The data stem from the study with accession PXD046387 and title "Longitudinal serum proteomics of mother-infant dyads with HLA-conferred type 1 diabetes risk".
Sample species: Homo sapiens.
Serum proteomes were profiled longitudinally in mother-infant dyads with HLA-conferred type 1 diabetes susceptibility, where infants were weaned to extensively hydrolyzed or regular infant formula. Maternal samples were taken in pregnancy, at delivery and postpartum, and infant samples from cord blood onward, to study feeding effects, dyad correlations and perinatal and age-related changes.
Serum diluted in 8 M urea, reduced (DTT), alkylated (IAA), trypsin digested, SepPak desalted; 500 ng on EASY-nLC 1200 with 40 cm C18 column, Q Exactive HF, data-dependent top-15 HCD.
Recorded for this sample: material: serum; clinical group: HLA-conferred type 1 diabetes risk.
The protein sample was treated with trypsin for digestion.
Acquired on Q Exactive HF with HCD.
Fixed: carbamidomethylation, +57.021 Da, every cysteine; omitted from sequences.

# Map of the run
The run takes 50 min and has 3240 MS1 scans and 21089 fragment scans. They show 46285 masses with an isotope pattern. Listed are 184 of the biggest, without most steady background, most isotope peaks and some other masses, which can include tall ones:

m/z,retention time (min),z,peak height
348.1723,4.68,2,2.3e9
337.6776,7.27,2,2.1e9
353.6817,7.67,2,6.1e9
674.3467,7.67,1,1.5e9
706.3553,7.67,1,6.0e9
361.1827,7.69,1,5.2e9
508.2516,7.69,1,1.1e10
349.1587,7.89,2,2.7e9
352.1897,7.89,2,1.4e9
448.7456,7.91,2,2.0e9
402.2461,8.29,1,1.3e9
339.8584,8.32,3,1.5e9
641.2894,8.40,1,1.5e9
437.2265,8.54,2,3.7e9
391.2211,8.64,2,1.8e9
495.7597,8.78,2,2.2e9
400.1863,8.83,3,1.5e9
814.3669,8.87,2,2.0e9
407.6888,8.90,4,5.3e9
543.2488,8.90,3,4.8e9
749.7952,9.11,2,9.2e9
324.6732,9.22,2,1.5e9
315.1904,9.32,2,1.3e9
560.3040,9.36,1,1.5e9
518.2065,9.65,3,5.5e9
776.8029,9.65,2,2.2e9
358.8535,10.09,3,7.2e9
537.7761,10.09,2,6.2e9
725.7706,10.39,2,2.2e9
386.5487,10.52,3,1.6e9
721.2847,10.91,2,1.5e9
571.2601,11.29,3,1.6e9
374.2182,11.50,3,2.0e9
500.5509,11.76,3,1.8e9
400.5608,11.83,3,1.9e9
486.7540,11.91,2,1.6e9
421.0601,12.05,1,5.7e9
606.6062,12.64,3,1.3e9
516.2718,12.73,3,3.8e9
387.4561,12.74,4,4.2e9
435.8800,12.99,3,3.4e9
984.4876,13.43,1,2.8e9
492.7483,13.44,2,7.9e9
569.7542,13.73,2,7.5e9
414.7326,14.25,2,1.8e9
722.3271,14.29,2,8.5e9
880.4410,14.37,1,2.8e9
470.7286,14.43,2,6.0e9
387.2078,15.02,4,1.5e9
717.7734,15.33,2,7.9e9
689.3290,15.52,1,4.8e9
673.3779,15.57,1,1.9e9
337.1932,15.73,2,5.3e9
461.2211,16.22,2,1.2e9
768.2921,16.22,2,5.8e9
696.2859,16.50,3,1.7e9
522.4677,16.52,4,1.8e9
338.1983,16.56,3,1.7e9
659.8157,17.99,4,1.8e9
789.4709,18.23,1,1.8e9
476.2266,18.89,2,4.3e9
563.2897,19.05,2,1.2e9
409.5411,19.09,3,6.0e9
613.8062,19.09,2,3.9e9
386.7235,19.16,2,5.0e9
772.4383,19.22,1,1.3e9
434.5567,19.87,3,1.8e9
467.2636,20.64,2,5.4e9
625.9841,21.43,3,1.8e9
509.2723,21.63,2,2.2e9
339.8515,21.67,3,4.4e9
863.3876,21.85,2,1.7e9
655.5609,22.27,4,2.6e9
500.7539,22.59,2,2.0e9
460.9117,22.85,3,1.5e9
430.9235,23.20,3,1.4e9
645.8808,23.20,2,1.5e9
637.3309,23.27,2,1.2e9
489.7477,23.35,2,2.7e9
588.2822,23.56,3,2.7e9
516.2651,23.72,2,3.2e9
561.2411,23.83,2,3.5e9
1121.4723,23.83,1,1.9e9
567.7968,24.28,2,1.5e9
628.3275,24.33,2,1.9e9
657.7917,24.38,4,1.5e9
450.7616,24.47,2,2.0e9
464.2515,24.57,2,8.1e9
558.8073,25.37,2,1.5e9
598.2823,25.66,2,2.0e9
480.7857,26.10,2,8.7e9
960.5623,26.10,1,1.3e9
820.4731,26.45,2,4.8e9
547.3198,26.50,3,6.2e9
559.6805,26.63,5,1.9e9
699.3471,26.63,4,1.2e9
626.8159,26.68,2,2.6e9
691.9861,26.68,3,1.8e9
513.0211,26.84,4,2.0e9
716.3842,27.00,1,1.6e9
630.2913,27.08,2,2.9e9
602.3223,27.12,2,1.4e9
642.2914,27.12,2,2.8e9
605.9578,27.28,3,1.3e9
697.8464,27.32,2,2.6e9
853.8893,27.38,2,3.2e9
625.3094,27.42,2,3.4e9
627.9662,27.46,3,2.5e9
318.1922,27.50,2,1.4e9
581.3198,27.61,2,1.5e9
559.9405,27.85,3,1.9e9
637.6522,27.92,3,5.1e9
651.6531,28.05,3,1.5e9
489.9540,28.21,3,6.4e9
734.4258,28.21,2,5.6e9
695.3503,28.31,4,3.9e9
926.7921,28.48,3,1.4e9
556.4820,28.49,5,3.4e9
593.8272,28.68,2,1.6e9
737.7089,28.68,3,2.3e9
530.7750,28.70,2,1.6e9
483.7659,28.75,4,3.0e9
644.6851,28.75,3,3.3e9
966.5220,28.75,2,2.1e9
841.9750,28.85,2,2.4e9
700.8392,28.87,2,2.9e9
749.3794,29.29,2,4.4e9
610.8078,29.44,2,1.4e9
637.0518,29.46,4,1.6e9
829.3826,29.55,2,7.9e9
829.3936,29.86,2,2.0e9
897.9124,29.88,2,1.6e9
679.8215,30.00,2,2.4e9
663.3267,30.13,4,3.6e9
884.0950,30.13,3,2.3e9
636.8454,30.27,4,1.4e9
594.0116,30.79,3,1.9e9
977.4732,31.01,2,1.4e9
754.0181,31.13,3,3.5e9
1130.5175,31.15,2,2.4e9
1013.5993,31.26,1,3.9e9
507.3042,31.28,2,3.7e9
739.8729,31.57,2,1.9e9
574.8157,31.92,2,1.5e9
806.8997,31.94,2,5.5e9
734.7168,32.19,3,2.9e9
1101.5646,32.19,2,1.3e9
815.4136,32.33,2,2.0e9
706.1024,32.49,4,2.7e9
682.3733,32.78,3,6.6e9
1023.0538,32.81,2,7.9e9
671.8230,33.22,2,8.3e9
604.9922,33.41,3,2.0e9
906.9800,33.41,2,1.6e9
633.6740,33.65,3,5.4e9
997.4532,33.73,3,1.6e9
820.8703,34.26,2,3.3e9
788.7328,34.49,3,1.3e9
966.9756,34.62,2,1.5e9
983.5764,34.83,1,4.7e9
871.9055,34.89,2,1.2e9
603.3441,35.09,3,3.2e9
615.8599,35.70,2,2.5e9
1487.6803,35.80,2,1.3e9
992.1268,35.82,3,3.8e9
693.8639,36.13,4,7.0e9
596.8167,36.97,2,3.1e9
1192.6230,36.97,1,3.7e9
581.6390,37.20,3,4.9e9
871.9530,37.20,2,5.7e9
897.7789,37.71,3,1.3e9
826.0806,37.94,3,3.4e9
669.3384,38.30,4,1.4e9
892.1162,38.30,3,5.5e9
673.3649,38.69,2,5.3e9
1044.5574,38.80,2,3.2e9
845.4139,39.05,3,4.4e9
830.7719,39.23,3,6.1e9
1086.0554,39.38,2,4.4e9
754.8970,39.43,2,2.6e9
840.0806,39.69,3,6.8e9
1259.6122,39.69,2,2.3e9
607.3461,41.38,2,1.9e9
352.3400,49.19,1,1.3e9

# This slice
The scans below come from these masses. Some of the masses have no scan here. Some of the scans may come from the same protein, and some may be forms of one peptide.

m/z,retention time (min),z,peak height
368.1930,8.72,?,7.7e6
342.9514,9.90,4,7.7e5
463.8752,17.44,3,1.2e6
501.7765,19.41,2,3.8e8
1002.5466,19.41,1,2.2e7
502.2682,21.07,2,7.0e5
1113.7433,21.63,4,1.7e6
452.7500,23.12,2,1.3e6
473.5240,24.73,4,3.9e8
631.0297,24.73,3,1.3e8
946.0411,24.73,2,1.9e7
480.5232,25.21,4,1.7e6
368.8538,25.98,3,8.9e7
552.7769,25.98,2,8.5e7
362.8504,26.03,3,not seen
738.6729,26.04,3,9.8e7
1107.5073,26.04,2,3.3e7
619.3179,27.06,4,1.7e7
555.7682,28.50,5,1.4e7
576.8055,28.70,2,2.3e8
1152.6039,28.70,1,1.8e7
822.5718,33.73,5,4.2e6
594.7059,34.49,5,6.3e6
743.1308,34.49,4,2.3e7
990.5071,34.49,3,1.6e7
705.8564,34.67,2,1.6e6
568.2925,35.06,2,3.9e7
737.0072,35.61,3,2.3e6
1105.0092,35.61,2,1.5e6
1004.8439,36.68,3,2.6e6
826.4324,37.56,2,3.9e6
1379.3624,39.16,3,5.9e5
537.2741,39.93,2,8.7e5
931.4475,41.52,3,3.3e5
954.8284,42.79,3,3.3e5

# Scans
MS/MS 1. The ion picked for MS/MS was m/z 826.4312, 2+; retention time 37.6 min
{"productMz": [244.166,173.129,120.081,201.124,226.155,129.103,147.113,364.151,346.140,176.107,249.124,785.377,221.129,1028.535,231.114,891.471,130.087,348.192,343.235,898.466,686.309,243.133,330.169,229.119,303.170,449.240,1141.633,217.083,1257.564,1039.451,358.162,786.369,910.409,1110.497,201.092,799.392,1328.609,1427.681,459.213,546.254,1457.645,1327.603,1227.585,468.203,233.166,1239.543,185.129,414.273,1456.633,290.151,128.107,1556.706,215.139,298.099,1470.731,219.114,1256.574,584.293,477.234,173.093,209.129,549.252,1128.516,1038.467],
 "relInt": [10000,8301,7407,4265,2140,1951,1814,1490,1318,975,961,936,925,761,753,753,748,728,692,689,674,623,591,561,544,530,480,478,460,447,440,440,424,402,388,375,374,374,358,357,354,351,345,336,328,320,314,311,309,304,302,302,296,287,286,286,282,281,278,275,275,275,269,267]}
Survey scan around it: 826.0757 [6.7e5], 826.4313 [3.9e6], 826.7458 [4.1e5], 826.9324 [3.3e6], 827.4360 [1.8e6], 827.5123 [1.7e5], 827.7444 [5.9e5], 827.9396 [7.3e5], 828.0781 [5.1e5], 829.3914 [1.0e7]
Proposed peptide: not identified
Seems to contain ions of: SLFTDLEAENDVLHCVAFAVPK, 3+, precursor 825.75. Ions: y1 147.11, b2 201.12, y2 244.17, y3 343.24, b3 348.19, y4 414.27, b4 449.24, y8 891.47, y9 1028.54

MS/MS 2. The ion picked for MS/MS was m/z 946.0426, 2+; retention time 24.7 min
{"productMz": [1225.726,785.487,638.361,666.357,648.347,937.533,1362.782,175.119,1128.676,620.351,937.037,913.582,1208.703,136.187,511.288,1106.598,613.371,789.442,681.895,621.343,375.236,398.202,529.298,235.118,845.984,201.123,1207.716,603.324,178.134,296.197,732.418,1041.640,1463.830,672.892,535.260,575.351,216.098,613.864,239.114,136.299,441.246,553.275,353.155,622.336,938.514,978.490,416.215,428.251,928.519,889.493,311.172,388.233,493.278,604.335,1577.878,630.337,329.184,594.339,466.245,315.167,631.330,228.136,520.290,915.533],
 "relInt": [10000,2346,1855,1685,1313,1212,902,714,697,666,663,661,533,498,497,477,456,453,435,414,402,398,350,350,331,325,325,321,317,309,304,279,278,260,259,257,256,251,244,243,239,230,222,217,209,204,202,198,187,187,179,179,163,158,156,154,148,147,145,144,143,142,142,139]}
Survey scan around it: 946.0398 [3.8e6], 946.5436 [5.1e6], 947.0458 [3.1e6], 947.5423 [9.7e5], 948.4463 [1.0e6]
Proposed peptide: LSINTHPSQKPLSITVR - near certain
Source protein: Complement C3 (C3, P01024)
Fragment assignments: y1 175.12, b2 201.12, int NT 216.10, int IN 228.14, int HP 235.12, int TH 239.11, b3-H2O 296.20, int INT-H2O 311.17, int SIN 315.17, int INT 329.18, int NTH 353.16, y3 375.24, int SINT 416.22, b4 428.25, int PSQK 441.25, b5-H2O 511.29, b5 529.30, y5 575.35, y11²⁺ 613.37, a6 638.36, b6-H2O 648.35, b6 666.36, y12-H2O²⁺ 672.89, y12²⁺ 681.90, y13²⁺ 732.42, y7 785.49, y14²⁺ 789.44, y15²⁺ 845.98, y16²⁺ 889.49, y8 913.58, prec-H2O²⁺ 937.04, prec-NH3²⁺ 937.53, b9 978.49, y9 1041.64, b10 1106.60, y10 1128.68, y11-H2O 1207.72, y11-NH3 1208.70, y11 1225.73, y12 1362.78, y13 1463.83, y14 1577.88

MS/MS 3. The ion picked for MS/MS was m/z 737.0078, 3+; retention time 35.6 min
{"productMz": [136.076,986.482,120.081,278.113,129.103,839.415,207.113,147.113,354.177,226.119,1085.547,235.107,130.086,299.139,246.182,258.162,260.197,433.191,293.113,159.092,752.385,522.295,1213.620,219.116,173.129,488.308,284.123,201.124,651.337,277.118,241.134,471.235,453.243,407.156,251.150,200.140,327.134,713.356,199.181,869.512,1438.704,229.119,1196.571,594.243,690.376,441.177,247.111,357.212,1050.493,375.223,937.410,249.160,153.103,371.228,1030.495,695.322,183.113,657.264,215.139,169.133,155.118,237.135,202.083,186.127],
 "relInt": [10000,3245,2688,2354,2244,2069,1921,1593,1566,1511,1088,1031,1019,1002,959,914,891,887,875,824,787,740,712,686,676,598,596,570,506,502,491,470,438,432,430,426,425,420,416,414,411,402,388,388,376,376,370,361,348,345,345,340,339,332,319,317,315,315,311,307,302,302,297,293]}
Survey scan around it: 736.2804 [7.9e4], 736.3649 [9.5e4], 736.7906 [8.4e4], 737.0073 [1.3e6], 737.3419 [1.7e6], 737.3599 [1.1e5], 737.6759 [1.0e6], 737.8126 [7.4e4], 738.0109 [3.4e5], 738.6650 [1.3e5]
Proposed peptide: [Carbamyl]-AYYENSPQQVFSTEFEVK - very likely
Source protein: Complement C3 (C3, P01024)
Fragment assignments: immonium F 120.08, y1-H2O 129.10, y1-NH3 130.09, immonium Y 136.08, y1 147.11, int EV-CO 201.12, int NS 202.08, int FS-CO 207.11, int PQ 226.12, int EV 229.12, int FS 235.11, y2 246.18, int EF 277.12, b2 278.11, int YE 293.11, int YY-CO 299.14, int YY 327.13, int PQQ 354.18, y3-H2O 357.21, y3 375.22, int YEN 407.16, b3 441.18, int PQQV 453.24, y4 522.30, y5 651.34, y6 752.39, y7 839.42, y8 986.48, y9 1085.55, y10-NH3 1196.57, y10 1213.62, y12 1438.70

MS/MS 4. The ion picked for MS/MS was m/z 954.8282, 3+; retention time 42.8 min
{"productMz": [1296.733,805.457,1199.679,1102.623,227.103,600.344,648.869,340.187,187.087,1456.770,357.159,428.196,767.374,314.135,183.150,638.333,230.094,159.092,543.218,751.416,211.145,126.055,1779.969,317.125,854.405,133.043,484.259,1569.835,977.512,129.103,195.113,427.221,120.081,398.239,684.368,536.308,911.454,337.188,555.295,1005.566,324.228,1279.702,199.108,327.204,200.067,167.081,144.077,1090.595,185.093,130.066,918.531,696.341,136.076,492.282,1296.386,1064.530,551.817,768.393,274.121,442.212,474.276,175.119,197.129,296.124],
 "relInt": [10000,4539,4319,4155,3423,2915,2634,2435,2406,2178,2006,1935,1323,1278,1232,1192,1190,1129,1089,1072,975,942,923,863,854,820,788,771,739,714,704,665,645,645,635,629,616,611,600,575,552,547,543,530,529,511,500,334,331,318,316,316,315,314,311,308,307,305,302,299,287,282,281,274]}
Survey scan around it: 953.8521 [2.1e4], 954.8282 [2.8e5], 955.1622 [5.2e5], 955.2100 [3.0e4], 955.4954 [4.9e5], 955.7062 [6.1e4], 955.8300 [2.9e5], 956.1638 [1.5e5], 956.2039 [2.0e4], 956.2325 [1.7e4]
Proposed peptide: [Carbamyl]-WSPELPVCAPIICPPPSIPTFATLR - very likely
Source protein: Beta-2-glycoprotein 1 (APOH, P02749)
Fragment assignments: immonium F 120.08, immonium C(cam) 133.04, immonium W 159.09, int SP-H2O 167.08, y1 175.12, int LP-CO 183.15, int SP 185.09, int PP 195.11, int PV 197.13, int PT 199.11, int LP 211.15, int PE 227.10, b1 230.09, int IC 274.12, int SPE-H2O 296.12, int SPE 314.14, b2 317.13, int PII 324.23, int PEL 340.19, int PVC 357.16, int SPEL 427.22, int PVCA 428.20, int CAPI 442.21, int PIIC 484.26, int PPPSI 492.28, int PELPV 536.31, b4 543.22, y10²⁺ 551.82, y11²⁺ 600.34, int PVCAPI 638.33, y12²⁺ 648.87, int PELPVC 696.34, y7 805.46, y8 918.53, y9 1005.57, y10 1102.62, y11 1199.68, y12-NH3 1279.70, y12 1296.73, y13 1456.77, y14 1569.84, y16 1779.97

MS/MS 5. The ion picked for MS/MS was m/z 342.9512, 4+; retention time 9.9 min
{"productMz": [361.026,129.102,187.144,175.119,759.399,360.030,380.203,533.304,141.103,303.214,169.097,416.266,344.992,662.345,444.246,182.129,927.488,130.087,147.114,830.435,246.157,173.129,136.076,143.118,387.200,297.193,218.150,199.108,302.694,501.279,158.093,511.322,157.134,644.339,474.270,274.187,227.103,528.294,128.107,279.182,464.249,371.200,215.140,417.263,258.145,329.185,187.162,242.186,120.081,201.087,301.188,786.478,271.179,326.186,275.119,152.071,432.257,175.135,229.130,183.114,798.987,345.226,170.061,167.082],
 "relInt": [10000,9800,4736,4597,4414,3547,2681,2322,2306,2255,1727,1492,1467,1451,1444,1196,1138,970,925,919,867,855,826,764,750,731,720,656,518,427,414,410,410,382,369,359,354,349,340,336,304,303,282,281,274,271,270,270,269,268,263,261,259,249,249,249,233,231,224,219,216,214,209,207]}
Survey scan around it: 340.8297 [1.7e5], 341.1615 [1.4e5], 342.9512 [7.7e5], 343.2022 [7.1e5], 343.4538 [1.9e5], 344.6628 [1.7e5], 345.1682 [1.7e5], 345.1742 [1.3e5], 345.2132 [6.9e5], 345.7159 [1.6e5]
Proposed peptide: VTIKPAPETEKR - near certain
Source protein: Complement C3 (C3, P01024)
Fragment assignments: y1-NH3 158.09, a2 173.13, y1 175.12, b2-H2O 183.11, int KPA 297.19, y2 303.21, y6-H2O²⁺ 371.20, y6²⁺ 380.20, y3 432.26, y8²⁺ 464.25, y9²⁺ 528.29, y4 533.30, y5-H2O 644.34, y5 662.35, y6 759.40, y7 830.44, y8 927.49

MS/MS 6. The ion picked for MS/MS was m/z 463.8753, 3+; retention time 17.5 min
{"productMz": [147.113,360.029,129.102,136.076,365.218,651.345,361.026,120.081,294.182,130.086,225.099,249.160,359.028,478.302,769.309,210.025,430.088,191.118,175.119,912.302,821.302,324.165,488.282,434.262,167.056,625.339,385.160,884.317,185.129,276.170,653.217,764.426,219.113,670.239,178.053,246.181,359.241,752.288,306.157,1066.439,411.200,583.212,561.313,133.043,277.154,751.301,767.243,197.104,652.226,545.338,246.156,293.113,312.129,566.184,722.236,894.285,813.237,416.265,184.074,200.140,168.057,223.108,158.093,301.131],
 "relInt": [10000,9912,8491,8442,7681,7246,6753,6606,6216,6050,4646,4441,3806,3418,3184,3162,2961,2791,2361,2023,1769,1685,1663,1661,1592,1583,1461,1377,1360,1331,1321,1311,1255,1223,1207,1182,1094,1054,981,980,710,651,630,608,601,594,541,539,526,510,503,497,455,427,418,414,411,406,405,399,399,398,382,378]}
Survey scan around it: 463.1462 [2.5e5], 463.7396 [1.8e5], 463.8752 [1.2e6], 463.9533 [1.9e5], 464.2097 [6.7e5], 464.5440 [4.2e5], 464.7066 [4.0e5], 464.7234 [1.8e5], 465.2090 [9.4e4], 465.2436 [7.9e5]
Proposed peptide: VSHSED[Dehydrated]DCLAFK - long shot; alternatively VSHSEDD[Dehydrated]CLAFK - long shot; alternatively VSHSE[Dehydrated]DDCLAFK - long shot
The doubt is over which residue is modified.
Source protein: Complement C3 (C3, P01024)
Fragment assignments, assuming the first: immonium F 120.08, y1-H2O 129.10, y1-NH3 130.09, immonium C(cam) 133.04, y1 147.11, y2-H2O 276.17, y2-NH3 277.15, y2 294.18, b3-H2O 306.16, int SHS 312.13, b3 324.17, y3 365.22, b4 411.20, y4 478.30, b7 752.29, a8 884.32, b8 912.30, y9 1066.44

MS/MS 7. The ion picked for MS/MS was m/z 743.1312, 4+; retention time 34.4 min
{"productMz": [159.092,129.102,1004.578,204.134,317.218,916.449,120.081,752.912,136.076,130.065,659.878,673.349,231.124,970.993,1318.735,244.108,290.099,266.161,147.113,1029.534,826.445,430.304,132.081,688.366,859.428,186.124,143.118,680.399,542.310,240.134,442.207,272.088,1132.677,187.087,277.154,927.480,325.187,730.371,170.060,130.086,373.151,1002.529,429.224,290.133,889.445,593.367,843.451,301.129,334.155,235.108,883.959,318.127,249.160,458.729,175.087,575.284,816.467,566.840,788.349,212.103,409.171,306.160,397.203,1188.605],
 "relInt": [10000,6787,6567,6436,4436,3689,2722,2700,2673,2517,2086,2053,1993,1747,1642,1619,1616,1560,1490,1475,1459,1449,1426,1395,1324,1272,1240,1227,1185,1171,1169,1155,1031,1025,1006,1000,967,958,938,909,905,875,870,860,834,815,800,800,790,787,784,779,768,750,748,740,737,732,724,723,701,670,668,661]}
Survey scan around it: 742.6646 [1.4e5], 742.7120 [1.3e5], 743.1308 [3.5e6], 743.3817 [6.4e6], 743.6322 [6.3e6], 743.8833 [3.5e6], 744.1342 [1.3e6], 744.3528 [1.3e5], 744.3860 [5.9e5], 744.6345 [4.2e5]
Proposed peptide: KHYLMWGLSSDFWGEKPNLSYIIGK - near certain
Source protein: Complement C3 (C3, P01024)
Fragment assignments: immonium F 120.08, y1-H2O 129.10, y1-NH3 130.09, immonium Y 136.08, y1 147.11, immonium W 159.09, y2-H2O 186.12, y2 204.13, int PN 212.10, int WG 244.11, int YL-CO 249.16, b2 266.16, int SSD-H2O 272.09, int YL 277.15, int SSD 290.10, int MW-CO 290.13, int HY 301.13, int FW-CO 306.16, y3 317.22, int MW 318.13, int PNL 325.19, int FW 334.16, int WGE 373.15, b3 429.22, y4 430.30, b7²⁺ 458.73, b4 542.31, y10²⁺ 566.84, int PNLSY 575.28, y5 593.37, y12²⁺ 659.88, b5 673.35, y6 680.40, int PNLSYI 688.37, y13²⁺ 752.91, y14²⁺ 826.45, b6 859.43, y15²⁺ 883.96, b7 916.45, y16²⁺ 927.48, y17²⁺ 970.99, y9 1004.58, b8 1029.53, y10 1132.68, y12 1318.74

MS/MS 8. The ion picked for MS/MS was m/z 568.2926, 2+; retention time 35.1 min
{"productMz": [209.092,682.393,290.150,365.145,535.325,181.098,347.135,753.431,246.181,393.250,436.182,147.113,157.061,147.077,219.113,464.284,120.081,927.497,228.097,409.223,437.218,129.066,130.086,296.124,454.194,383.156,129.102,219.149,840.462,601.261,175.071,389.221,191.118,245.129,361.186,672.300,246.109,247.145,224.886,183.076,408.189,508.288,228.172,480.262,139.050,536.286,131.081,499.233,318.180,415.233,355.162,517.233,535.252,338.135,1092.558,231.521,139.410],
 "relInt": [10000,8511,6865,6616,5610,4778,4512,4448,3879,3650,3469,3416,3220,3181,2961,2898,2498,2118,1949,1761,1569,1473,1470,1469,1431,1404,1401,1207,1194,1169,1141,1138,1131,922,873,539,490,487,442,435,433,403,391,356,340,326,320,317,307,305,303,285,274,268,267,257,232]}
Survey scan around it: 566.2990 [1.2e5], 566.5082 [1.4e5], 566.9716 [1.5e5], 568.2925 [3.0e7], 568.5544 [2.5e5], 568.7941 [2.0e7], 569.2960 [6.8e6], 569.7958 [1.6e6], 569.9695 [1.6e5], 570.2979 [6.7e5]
Proposed peptide: [Gln->pyro-Glu]-QPSSAFAAFVK - near certain
Source protein: Complement C3 (C3, P01024)
Fragment assignments: immonium F 120.08, y1-H2O 129.10, y1-NH3 130.09, int SS-CO 147.08, y1 147.11, int SS-H2O 157.06, int SS 175.07, a2 181.10, int AF-CO 191.12, b2 209.09, int AF 219.11, int FV-CO 219.15, int SSA-H2O 228.10, y2-H2O 228.17, int SSA 246.11, y2 246.18, int FV 247.15, int AFA 290.15, b3 296.12, int AFV 318.18, a4 355.16, int AFAA 361.19, b4-H2O 365.15, b4 383.16, int AAFV 389.22, y3 393.25, b5-H2O 436.18, int FAAF 437.22, b5 454.19, y4 464.28, y5 535.33, b6 601.26, b7 672.30, y6 682.39, y7 753.43, y8 840.46, y9 927.50

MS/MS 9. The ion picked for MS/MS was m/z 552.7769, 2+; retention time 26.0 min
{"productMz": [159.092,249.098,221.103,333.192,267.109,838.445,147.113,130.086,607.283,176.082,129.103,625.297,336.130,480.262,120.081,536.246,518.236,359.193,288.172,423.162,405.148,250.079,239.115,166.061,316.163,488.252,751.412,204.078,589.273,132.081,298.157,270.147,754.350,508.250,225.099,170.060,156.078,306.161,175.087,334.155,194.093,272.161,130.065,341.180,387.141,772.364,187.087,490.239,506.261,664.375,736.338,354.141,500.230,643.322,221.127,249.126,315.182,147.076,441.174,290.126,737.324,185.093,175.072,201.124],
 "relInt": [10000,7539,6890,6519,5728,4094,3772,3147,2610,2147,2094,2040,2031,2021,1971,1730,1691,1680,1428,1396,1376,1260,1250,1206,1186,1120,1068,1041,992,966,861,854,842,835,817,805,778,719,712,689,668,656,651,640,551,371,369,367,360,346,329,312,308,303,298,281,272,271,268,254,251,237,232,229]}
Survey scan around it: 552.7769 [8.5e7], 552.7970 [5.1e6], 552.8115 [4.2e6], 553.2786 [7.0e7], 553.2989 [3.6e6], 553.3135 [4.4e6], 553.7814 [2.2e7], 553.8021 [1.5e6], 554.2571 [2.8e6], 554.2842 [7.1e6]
Proposed peptide: EHSSLAFWK - near certain
Source protein: Beta-2-glycoprotein 1 (APOH, P02749)
Fragment assignments: immonium F 120.08, y1-H2O 129.10, y1-NH3 130.09, int SS-CO 147.08, y1 147.11, immonium W 159.09, int SS 175.07, int SL 201.12, int HS 225.10, a2 239.12, b2-H2O 249.10, b2 267.11, int SLA 272.16, int FW-CO 306.16, y2-H2O 315.18, y2-NH3 316.16, y2 333.19, int FW 334.16, b3-H2O 336.13, b3 354.14, int SSLA 359.19, b4-H2O 423.16, b4 441.17, y3 480.26, y8²⁺ 488.25, b5-H2O 536.25, b6-H2O 607.28, b6 625.30, y5 664.38, y6 751.41, b7-H2O 754.35, b7 772.36, y7 838.45

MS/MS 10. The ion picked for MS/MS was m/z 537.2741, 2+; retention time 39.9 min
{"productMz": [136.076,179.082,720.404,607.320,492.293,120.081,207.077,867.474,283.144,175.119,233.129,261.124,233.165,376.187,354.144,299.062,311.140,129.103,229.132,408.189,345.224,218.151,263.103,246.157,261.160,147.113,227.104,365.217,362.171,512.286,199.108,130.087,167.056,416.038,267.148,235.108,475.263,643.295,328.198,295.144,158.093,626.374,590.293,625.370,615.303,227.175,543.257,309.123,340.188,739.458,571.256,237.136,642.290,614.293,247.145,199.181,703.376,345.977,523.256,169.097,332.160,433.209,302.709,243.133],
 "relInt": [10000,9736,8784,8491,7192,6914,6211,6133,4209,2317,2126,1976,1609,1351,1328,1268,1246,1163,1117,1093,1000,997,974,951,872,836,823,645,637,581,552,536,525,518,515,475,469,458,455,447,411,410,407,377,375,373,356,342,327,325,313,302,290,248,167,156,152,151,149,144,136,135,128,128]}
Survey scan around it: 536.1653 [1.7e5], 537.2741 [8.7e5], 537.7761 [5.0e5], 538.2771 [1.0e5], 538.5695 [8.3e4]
Proposed peptide: [Carbamyl]-YFIDFVAR - very likely
Source protein: Kininogen-1 (KNG1, P01042)
Fragment assignments: immonium F 120.08, immonium Y 136.08, y1-NH3 158.09, y1 175.12, a1 179.08, b1 207.08, y2-NH3 229.13, int FI-CO 233.17, int DF-CO 235.11, y2 246.16, int FV 247.15, int FI 261.16, int DF 263.10, y3-NH3 328.20, y3 345.22, b2 354.14, int DFV 362.17, int FID 376.19, int DFVA 433.21, y4-NH3 475.26, y4 492.29, int FIDF 523.26, y5-NH3 590.29, y5 607.32, y6-NH3 703.38, y6 720.40, y7 867.47

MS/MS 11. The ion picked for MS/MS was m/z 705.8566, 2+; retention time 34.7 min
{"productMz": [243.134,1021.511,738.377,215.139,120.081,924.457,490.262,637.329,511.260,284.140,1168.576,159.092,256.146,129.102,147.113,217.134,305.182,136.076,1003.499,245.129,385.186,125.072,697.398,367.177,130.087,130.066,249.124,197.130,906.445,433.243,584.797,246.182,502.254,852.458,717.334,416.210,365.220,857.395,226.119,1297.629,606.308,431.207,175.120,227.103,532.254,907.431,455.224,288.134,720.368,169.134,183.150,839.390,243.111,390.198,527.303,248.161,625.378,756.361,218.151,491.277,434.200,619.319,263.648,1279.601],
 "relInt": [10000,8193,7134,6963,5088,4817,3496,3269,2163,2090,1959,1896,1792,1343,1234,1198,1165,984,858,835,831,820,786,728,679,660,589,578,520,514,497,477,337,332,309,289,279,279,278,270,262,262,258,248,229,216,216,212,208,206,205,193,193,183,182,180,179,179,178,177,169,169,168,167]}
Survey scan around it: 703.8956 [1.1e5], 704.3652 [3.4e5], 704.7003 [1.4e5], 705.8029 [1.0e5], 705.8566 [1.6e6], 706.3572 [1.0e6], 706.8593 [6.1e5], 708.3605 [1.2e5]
Proposed peptide: unidentified

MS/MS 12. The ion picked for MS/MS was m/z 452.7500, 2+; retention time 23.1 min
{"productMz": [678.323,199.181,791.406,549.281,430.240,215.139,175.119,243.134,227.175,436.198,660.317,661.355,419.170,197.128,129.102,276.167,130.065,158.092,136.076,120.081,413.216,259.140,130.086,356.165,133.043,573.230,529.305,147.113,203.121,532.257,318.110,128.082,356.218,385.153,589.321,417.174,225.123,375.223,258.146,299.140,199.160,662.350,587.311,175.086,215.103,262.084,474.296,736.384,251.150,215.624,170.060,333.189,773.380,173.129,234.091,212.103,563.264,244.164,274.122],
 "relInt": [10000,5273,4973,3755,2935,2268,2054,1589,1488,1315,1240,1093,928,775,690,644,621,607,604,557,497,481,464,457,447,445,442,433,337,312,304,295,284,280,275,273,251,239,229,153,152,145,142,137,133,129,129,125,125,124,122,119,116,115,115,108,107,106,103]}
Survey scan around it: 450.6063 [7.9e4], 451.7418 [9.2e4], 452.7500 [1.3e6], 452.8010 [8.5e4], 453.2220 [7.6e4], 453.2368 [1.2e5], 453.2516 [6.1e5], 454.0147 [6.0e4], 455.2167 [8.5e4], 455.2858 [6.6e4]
Proposed peptide: ILEICTR - near certain
Source protein: Complement C3 (C3, P01024)
Fragment assignments: immonium C(cam) 133.04, y1-NH3 158.09, y1 175.12, a2 199.18, int LE-CO 215.14, int LE-H2O 225.12, b2 227.18, int CT-CO 234.09, int LE 243.13, y2-NH3 259.14, int CT 262.08, int IC 274.12, y2 276.17, b3 356.22, y3-NH3 419.17, y3 436.20, y4-NH3 532.26, y4 549.28, y5-H2O 660.32, y5 678.32, y6 791.41

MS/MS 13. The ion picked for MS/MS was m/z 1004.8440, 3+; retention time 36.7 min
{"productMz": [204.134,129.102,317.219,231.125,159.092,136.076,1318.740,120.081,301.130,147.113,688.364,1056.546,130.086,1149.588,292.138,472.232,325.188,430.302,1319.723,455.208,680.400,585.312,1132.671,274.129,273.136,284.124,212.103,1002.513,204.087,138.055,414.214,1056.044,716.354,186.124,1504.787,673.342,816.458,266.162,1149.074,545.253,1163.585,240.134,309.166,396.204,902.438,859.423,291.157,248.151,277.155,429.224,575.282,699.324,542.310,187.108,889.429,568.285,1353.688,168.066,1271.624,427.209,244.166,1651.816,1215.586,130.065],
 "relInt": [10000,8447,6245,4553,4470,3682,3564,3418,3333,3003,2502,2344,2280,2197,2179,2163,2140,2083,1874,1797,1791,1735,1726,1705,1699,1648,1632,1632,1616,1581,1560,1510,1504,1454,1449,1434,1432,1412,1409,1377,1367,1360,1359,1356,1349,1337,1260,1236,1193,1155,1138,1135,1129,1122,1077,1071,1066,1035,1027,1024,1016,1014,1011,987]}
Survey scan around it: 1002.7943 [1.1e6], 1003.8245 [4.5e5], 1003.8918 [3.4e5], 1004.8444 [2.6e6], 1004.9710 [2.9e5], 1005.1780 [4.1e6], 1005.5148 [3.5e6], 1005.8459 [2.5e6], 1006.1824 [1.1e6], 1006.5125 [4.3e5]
Compared with scan 7, this peptide measures about 43.01 Da heavier. Recurring here: scan 7's y1, y2, y3, y4, y6, y10 and y12. Shifted by that mass: that scan's b3 to 472.23, b4 to 585.31, b5 to 716.35, b6 to 902.44.
Proposed peptide: [Carbamyl]-KHYLMWGLSSDFWGEKPNLSYIIGK - toss-up; alternatively K[Carbamyl]HYLMWGLSSDFWGEKPNLSYIIGK - long shot
The doubt is over which residue is modified.
Source protein: Complement C3 (C3, P01024)
Fragment assignments, assuming the first: immonium F 120.08, y1-H2O 129.10, y1-NH3 130.09, immonium Y 136.08, y1 147.11, immonium W 159.09, y2-H2O 186.12, y2-NH3 187.11, y2 204.13, int PN 212.10, int HY-CO 273.14, int YL 277.16, b2-H2O 291.16, b2-NH3 292.14, int HY 301.13, b2 309.17, y3 317.22, int PNL 325.19, int HYL 414.21, y4 430.30, b3-NH3 455.21, b3 472.23, int HYLM 545.25, b4-NH3 568.29, int PNLSY 575.28, b4 585.31, y6 680.40, a5 688.36, b5-NH3 699.32, b5 716.35, b6 902.44, y19²⁺ 1056.04, y19²⁺ iso1 1056.55, y10 1132.67, y20²⁺ 1149.07, y12 1318.74, y13 1504.79

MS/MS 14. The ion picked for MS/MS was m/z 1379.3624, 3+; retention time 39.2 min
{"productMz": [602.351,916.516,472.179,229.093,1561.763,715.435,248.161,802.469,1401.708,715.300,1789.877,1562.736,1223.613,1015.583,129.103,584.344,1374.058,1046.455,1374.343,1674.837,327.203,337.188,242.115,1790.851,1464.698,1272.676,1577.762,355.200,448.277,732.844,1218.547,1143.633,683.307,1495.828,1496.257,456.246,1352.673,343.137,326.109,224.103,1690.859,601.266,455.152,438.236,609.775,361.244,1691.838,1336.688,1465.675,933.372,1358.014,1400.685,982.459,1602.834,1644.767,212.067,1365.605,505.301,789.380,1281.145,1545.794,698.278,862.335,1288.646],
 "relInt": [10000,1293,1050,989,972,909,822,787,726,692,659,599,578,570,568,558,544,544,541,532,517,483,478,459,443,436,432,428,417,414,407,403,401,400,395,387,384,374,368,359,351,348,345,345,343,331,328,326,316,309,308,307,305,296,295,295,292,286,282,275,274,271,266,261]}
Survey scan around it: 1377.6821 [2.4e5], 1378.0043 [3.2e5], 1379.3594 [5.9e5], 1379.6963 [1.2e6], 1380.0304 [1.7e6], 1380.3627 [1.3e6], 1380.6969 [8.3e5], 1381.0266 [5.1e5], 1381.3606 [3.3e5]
Proposed peptide: NNNEKDM[Oxidation]ALTAFVLISLQEAKDICEEQVNSLPGSITK - near certain
Source protein: Complement C3 (C3, P01024)
Fragment assignments: y1-H2O 129.10, b2-NH3 212.07, int PGS-H2O 224.10, b2 229.09, int PGS 242.12, y2 248.16, b3-NH3 326.11, b3 343.14, int SLPG 355.20, y3 361.24, y4 448.28, b4-NH3 455.15, int PGSIT 456.25, b4 472.18, y5 505.30, y6-H2O 584.34, b11-NH3²⁺ 601.27, y6 602.35, b11²⁺ 609.78, b12²⁺ 683.31, b6-NH3 698.28, b6 715.30, y7 715.44, b13²⁺ 732.84, b14²⁺ 789.38, y8 802.47, b7 862.34, y9 916.52, b8 933.37, b9-CH4SO 982.46, y10 1015.58, b9 1046.46, y11 1143.63, b11 1218.55, y22²⁺ 1223.61, y12 1272.68, y24²⁺ 1336.69, b12 1365.61, b13-CH4SO 1400.69, y13 1401.71, b13 1464.70, y28²⁺ 1545.79, y14 1561.76, b14 1577.76, y15 1674.84, b15 1690.86, y16 1789.88

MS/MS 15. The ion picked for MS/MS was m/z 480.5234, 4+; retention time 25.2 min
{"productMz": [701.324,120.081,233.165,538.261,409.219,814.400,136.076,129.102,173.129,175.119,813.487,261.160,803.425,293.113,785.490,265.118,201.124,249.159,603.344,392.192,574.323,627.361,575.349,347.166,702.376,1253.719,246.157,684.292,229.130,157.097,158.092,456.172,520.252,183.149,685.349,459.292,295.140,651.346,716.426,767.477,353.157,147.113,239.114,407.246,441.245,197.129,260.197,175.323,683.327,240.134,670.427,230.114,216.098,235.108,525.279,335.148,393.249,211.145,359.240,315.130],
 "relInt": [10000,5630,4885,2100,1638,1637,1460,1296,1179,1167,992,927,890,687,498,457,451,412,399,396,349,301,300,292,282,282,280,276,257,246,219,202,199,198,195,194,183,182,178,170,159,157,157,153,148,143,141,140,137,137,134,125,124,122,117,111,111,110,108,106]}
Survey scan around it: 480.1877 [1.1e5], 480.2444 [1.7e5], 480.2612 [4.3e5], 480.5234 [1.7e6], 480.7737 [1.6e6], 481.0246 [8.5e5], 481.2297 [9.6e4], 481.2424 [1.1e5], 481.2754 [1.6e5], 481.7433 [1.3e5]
Proposed peptide: LSINTHPSQKPLSIT[Formyl]VR - long shot; alternatively LSINTHPSQKPLS[Formyl]ITVR - long shot; alternatively LSINTHPS[Formyl]QKPLSITVR - long shot
The doubt is over which residue is modified.
Source protein: Complement C3 (C3, P01024), if the peptide is right
Fragment assignments, assuming the first: y1-NH3 158.09, a2 173.13, y1 175.12, b2 201.12, y7²⁺ 407.25, y5 603.34, y11²⁺ 627.36, b13²⁺ 702.38, y6 716.43, y14²⁺ 803.43, y7 813.49, y11 1253.72

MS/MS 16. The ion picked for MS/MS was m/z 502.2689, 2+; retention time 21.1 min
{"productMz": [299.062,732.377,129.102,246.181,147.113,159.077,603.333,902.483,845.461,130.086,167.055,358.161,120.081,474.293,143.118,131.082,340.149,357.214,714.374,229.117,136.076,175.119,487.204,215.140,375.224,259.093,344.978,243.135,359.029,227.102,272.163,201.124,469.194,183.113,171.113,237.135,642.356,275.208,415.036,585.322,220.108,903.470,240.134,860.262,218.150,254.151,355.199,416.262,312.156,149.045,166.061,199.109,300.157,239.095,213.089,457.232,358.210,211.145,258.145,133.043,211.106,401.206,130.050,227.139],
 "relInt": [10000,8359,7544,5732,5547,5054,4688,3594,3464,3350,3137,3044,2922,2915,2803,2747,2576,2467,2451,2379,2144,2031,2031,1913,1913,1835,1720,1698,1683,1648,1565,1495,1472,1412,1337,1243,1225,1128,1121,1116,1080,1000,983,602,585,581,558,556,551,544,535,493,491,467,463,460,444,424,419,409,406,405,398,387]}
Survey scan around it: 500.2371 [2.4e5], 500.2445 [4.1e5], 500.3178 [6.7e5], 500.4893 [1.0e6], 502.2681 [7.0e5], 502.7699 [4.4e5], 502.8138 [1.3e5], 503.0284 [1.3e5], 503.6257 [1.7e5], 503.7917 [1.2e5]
Proposed peptide: TGLQ[Deamidated]EVEVK - near certain
Source protein: Complement C3 (C3, P01024)
Fragment assignments: y1-H2O 129.10, y1-NH3 130.09, a2 131.08, int GL-CO 143.12, y1 147.11, b2 159.08, int GL 171.11, int EV-CO 201.12, int EV-H2O 211.11, int LQ[Deamidated]-CO 215.14, int EV 229.12, int LQ[Deamidated] 243.14, y2 246.18, b3-H2O 254.15, int Q[Deamidated]E 259.09, b3 272.16, int GLQ[Deamidated] 300.16, int Q[Deamidated]EV-H2O 340.15, y3-H2O 357.21, int Q[Deamidated]EV 358.16, y3 375.22, b4 401.21, int EVEV 457.23, y4 474.29, int Q[Deamidated]EVE 487.20, y5-H2O 585.32, y5 603.33, y6-H2O 714.37, y6 732.38, y7 845.46, y8 902.48

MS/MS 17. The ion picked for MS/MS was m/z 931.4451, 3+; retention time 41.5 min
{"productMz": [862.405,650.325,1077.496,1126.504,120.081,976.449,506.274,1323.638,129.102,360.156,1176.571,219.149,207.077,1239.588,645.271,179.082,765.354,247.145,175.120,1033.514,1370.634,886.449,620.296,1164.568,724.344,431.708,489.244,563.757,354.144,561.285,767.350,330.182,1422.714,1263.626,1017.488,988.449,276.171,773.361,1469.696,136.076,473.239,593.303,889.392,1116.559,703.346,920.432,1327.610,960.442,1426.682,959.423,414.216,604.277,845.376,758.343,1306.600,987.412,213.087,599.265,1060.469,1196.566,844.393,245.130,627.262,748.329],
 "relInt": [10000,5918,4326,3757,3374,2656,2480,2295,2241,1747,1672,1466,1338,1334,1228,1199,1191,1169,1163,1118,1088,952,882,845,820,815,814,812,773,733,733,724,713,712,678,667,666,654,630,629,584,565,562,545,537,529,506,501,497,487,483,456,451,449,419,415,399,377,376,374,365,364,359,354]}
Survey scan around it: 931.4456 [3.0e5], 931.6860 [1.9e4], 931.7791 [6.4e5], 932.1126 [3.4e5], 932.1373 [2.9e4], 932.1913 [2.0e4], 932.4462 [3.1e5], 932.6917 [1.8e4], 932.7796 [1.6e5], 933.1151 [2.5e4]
Proposed peptide: [Carbamyl]-YFKPGMPFDLMVFVTNPDGSPAYR - very likely
Source protein: Complement C3 (C3, P01024)
Fragment assignments: immonium F 120.08, immonium Y 136.08, y1 175.12, a1 179.08, b1 207.08, int PD 213.09, int VF-CO 219.15, y4-NH3²⁺ 245.13, int VF 247.15, int FK 276.17, b2 354.14, int PFD 360.16, int KPGM 414.22, y8²⁺ 431.71, int PFDL 473.24, y4-NH3 489.24, y4 506.27, b4-H2O 561.29, b9²⁺ 563.76, y5 593.30, int PFDLM 604.28, b10²⁺ 620.30, int PGMPFD 645.27, y6 650.33, y13-NH3²⁺ 703.35, y7-NH3 748.33, y7 765.35, b6 767.35, y8-H2O 844.39, y8-NH3 845.38, y8 862.41, y9-NH3 959.42, y9 976.45, y10-NH3 1060.47, y10 1077.50, b9 1126.50, y11 1176.57, b10 1239.59, y12-NH3 1306.60, y12 1323.64, b11 1370.63, y13 1422.71, b12 1469.70

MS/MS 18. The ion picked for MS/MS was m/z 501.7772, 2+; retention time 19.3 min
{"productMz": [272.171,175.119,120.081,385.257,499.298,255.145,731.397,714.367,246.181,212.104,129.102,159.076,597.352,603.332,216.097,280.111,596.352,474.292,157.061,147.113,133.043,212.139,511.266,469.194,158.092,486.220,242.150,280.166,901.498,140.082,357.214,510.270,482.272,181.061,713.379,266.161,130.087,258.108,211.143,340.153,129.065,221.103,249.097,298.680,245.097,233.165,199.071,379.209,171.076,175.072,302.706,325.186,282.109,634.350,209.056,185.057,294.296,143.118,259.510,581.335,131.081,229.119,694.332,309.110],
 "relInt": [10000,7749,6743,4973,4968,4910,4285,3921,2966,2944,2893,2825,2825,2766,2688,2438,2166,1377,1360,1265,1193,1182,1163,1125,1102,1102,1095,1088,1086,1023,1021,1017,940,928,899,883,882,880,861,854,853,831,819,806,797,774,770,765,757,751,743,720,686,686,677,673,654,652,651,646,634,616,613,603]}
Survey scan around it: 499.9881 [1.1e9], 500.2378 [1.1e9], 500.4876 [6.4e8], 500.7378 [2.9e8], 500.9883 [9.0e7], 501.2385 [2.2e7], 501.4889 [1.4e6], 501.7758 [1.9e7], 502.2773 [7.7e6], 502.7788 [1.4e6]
Compared with scan 16, this peptide measures about 0.98 Da lighter. Shared peaks include scan 16's b2, y1, y2, y4 and y5. Shifted by that mass: scan 16's y6 to 731.40, y8 to 901.50.
Proposed peptide: TGLQEVEVK - near certain
Source protein: Complement C3 (C3, P01024)
Fragment assignments: y1-H2O 129.10, y1-NH3 130.09, a2 131.08, y1 147.11, b2 159.08, y2 246.18, y3-H2O 357.21, y4 474.29, int QEVE 486.22, y5 603.33, y6-H2O 713.38, y6-NH3 714.37, y6 731.40, y8 901.50

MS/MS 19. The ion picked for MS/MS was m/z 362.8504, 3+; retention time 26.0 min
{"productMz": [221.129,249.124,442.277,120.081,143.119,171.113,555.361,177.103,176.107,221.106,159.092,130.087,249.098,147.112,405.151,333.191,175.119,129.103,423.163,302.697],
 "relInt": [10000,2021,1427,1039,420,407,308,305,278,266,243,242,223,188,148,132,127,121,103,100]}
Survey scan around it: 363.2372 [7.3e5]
Proposed peptide: [Glu->pyro-Glu]-EHSSLAFWK - long shot
Source protein: Beta-2-glycoprotein 1 (APOH, P02749), if the peptide is right
Fragment assignments: immonium F 120.08, y1-H2O 129.10, y1-NH3 130.09, y1 147.11, immonium W 159.09, a2 221.11, b2 249.10, y2 333.19, b4-H2O 405.15, b4 423.16

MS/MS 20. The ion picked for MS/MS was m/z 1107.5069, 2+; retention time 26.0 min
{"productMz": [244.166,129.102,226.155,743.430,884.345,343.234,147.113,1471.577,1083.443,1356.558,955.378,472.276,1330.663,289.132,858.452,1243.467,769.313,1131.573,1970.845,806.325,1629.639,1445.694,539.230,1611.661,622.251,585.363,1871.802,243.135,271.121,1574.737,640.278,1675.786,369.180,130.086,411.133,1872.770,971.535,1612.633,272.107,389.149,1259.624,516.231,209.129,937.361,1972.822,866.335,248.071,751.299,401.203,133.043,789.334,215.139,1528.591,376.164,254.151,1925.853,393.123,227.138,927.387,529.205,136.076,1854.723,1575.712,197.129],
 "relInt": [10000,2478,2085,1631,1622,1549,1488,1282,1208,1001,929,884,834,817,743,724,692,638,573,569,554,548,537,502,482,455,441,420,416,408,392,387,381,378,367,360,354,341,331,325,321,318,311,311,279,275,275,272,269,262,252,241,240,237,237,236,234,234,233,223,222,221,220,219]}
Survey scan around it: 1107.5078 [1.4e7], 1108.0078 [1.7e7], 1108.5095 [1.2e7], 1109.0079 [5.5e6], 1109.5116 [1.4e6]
Proposed peptide: KCSYTEDAQCIDGTIEVPK - near certain
Source protein: Beta-2-glycoprotein 1 (APOH, P02749)
Fragment assignments: y1-H2O 129.10, y1-NH3 130.09, immonium C(cam) 133.04, immonium Y 136.08, y1 147.11, int VP 197.13, int TI 215.14, y2-H2O 226.16, y2-NH3 227.14, int IE 243.14, y2 244.17, int CS 248.07, b2-H2O 271.12, b2-NH3 272.11, b2 289.13, y3 343.23, b3 376.16, int CID 389.15, int CSY-H2O 393.12, int GTIE 401.20, int CSY 411.13, y4 472.28, b4 539.23, y5 585.36, b5 640.28, y7 743.43, b6-H2O 751.30, b6 769.31, b14-H2O²⁺ 806.33, y8 858.45, b7-H2O 866.34, b7 884.35, b16-H2O²⁺ 927.39, b8-H2O 937.36, b8 955.38, y9 971.54, b9 1083.44, y10 1131.57, b10 1243.47, y11 1259.62, y12 1330.66, b11 1356.56, y13 1445.69, b12 1471.58, b13 1528.59, y14 1574.74, b14-H2O 1611.66, b14-NH3 1612.63, b14 1629.64, y15 1675.79, b16-NH3 1854.72, b16 1871.80, y17 1925.85, b17 1970.85

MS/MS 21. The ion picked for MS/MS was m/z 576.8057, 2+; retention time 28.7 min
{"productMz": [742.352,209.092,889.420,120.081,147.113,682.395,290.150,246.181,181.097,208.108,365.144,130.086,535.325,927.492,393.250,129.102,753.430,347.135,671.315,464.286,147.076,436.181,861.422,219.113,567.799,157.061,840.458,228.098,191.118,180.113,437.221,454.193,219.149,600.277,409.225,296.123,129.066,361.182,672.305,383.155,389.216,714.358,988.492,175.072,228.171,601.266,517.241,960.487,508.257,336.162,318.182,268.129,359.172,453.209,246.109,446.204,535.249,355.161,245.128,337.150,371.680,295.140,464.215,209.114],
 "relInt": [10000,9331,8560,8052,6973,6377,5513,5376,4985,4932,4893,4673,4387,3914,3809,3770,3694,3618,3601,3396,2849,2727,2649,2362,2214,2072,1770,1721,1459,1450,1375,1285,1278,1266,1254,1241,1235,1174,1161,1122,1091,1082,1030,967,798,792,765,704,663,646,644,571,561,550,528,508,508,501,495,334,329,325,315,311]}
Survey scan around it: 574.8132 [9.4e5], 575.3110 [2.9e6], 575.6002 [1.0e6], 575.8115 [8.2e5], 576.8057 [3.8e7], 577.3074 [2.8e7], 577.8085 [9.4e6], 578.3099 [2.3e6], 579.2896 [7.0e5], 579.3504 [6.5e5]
Relative to scan 8, the neutral mass is about 17.03 Da heavier. Recurring here: that scan's y2, y3, y4, y5, y6, y7, y8 and y9.
Proposed peptide: QPSSAFAAFVK - near certain
Source protein: Complement C3 (C3, P01024)
Fragment assignments: immonium F 120.08, y1-H2O 129.10, y1-NH3 130.09, int SS-CO 147.08, y1 147.11, int SS-H2O 157.06, int SS 175.07, int AF-CO 191.12, b2-H2O 208.11, b2-NH3 209.09, b2-H2O iso1 209.11, int AF 219.11, int SSA-H2O 228.10, y2-H2O 228.17, int SSA 246.11, y2 246.18, int AFA 290.15, b3-H2O 295.14, b3-NH3 296.12, int AFV 318.18, b4-NH3 383.16, int AAFV 389.22, y3 393.25, int FAAF 437.22, b5-H2O 453.21, b5-NH3 454.19, y4 464.29, y5 535.33, prec-H2O²⁺ 567.80, b6-H2O 600.28, b6-NH3 601.27, b7-H2O 671.32, b7-NH3 672.31, y6 682.40, b8-H2O 742.35, y7 753.43, y8 840.46, b9-H2O 889.42, y9 927.49, b10-H2O 988.49

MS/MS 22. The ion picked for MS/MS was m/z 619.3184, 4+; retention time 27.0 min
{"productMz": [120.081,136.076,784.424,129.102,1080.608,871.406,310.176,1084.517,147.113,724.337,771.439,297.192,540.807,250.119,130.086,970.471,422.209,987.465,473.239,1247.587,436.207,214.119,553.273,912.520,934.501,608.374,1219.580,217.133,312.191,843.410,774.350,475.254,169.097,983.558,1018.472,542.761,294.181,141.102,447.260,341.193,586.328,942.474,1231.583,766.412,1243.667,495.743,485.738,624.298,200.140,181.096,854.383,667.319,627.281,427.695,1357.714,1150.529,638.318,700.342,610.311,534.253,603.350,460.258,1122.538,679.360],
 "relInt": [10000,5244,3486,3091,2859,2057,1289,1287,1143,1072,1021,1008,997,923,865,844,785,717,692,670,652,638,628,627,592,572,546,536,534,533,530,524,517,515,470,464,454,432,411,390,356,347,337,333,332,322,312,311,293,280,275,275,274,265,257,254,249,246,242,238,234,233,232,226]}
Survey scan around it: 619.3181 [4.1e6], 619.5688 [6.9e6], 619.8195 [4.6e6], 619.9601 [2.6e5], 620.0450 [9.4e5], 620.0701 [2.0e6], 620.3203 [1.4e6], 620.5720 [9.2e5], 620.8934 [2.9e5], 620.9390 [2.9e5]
Proposed peptide: FPSRPDNGFVNYPAKPTLYYK - near certain
Source protein: Beta-2-glycoprotein 1 (APOH, P02749)
Fragment assignments: immonium F 120.08, y1-H2O 129.10, y1-NH3 130.09, immonium Y 136.08, int PA-CO 141.10, y1 147.11, int PA 169.10, int AK 200.14, int VN 214.12, a2 217.13, int PTL-H2O 294.18, int PAK 297.19, y2 310.18, int PTL 312.19, int PSR 341.19, b8-NH3²⁺ 427.70, b8²⁺ 436.21, int YPAK 460.26, y3 473.24, int PTLY 475.25, y9²⁺ 540.81, int PSRPD 553.27, y4 586.33, int PAKPTL 608.37, int PTLYY 638.32, int PSRPDN 667.32, y11²⁺ 679.36, b6 700.34, y6-H2O 766.41, y6 784.42, a8 843.41, b8-NH3 854.38, b8 871.41, y7 912.52, y8 983.56, b9 1018.47, y9 1080.61, b11 1231.58, y10 1243.67, y11 1357.71

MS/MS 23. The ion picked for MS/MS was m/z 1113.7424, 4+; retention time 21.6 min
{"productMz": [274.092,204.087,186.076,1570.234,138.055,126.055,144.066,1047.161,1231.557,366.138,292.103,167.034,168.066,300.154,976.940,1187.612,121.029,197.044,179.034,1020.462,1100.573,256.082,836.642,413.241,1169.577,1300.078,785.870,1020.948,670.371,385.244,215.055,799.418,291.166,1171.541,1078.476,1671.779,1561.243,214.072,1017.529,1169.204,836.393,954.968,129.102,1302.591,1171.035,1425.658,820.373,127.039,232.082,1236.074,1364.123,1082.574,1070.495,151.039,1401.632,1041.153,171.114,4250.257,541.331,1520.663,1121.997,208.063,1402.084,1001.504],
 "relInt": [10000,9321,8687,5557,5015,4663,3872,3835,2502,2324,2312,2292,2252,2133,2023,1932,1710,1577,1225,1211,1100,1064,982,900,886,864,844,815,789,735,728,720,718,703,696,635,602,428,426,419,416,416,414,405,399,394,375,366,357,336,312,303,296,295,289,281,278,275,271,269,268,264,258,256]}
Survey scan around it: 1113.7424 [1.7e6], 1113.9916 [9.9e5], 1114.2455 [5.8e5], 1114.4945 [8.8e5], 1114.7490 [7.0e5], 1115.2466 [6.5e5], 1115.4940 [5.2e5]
Proposed peptide: IGEIKEETTVSPPHTSMAPAQDEERDSGK with O-linked sugar of composition HexNAc2Hex2NeuAc2 (+1312.455 Da) (unlocalised) - very likely
Source protein: Kininogen-1 (KNG1, P01042)
Fragment assignments: y1-H2O 129.10, HexNAc fragment 138.06, HexNAc fragment 144.07, HexNAc-2H2O 168.07, b2 171.11, HexNAc-H2O 186.08, HexNAc 204.09, NeuAc-H2O 274.09, y3 291.17, NeuAc 292.10, b3 300.15, HexHexNAc 366.14, a4 385.24, b4 413.24, b5 541.33, b6 670.37, b7 799.42, y7 820.37, Y1⁴⁺ 836.39, Y1⁴⁺ iso1 836.64, b18²⁺ 954.97, y18²⁺ 976.94, b9 1001.50, y19²⁺ 1020.46, Y0³⁺ 1047.16, b10-H2O 1082.57, b10 1100.57, y22²⁺ 1171.04, y22²⁺ iso1 1171.54, b11 1187.61, y11 1231.56, y24²⁺ 1300.08, y12 1302.59, y25²⁺ 1364.12, y14 1520.66, Y0²⁺ 1570.23, Y1²⁺ 1671.78

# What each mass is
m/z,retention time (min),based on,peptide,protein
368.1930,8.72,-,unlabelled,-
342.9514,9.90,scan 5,VTIKPAPETEKR,C3
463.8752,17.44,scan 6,VSHSED[Dehydrated]DCLAFK (site uncertain),C3
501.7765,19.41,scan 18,TGLQEVEVK,C3
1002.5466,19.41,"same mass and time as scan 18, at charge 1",TGLQEVEVK,C3
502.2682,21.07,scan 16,TGLQ[Deamidated]EVEVK,C3
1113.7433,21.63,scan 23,"IGEIKEETTVSPPHTSMAPAQDEERDSGK plus O-linked sugar of composition HexNAc2Hex2NeuAc2 (+1312.455 Da), site not determined",KNG1
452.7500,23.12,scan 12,ILEICTR,C3
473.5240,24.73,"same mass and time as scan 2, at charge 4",LSINTHPSQKPLSITVR,C3
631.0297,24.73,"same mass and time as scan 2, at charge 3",LSINTHPSQKPLSITVR,C3
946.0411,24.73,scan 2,LSINTHPSQKPLSITVR,C3
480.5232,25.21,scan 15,LSINTHPSQKPLSIT[Formyl]VR (only a guess),"C3, if the peptide is right"
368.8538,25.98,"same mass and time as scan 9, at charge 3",EHSSLAFWK,APOH
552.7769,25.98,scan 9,EHSSLAFWK,APOH
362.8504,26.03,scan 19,[Glu->pyro-Glu]-EHSSLAFWK (only a guess),"APOH, if the peptide is right"
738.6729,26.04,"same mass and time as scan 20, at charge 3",KCSYTEDAQCIDGTIEVPK,APOH
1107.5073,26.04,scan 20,KCSYTEDAQCIDGTIEVPK,APOH
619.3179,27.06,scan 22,FPSRPDNGFVNYPAKPTLYYK,APOH
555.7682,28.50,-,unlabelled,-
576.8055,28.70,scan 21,QPSSAFAAFVK,C3
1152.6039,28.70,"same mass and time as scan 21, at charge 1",QPSSAFAAFVK,C3
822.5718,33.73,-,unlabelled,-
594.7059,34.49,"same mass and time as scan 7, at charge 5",KHYLMWGLSSDFWGEKPNLSYIIGK,C3
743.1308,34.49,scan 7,KHYLMWGLSSDFWGEKPNLSYIIGK,C3
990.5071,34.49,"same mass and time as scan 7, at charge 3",KHYLMWGLSSDFWGEKPNLSYIIGK,C3
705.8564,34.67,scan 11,unlabelled,-
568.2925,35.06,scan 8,[Gln->pyro-Glu]-QPSSAFAAFVK,C3
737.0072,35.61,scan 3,[Carbamyl]-AYYENSPQQVFSTEFEVK,C3
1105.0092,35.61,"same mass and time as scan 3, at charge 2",[Carbamyl]-AYYENSPQQVFSTEFEVK,C3
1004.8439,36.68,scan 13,[Carbamyl]-KHYLMWGLSSDFWGEKPNLSYIIGK (site uncertain),C3
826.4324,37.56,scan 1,unlabelled,-
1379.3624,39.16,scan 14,NNNEKDM[Oxidation]ALTAFVLISLQEAKDICEEQVNSLPGSITK,C3
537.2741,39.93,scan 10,[Carbamyl]-YFIDFVAR,KNG1
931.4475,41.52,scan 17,[Carbamyl]-YFKPGMPFDLMVFVTNPDGSPAYR,C3
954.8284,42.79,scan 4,[Carbamyl]-WSPELPVCAPIICPPPSIPTFATLR,APOH

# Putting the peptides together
- Scans 2, 3, 5, 6, 7, 8, 12, 13, 14, 16, 17, 18 and 21: 10 peptides of Complement C3 (C3, P01024). These scans cover residues 208-225, 363-386, 409-425, 905-913, 1061-1071, 1135-1171, 1365-1376, 1385-1391, 1451-1462 and 1600-1624 of its 1663 residues. Scan 15 may belong here too.
- Scans 4, 9, 20 and 22: 4 peptides of Beta-2-glycoprotein 1 (APOH, P02749). These scans cover residues 130-154, 207-227, 306-324 and 328-336 of its 345 residues. Scan 19 may belong here too.
- Scans 10 and 23: 2 peptides of Kininogen-1 (KNG1, P01042). These scans cover residues 317-324 and 393-421 of its 644 residues.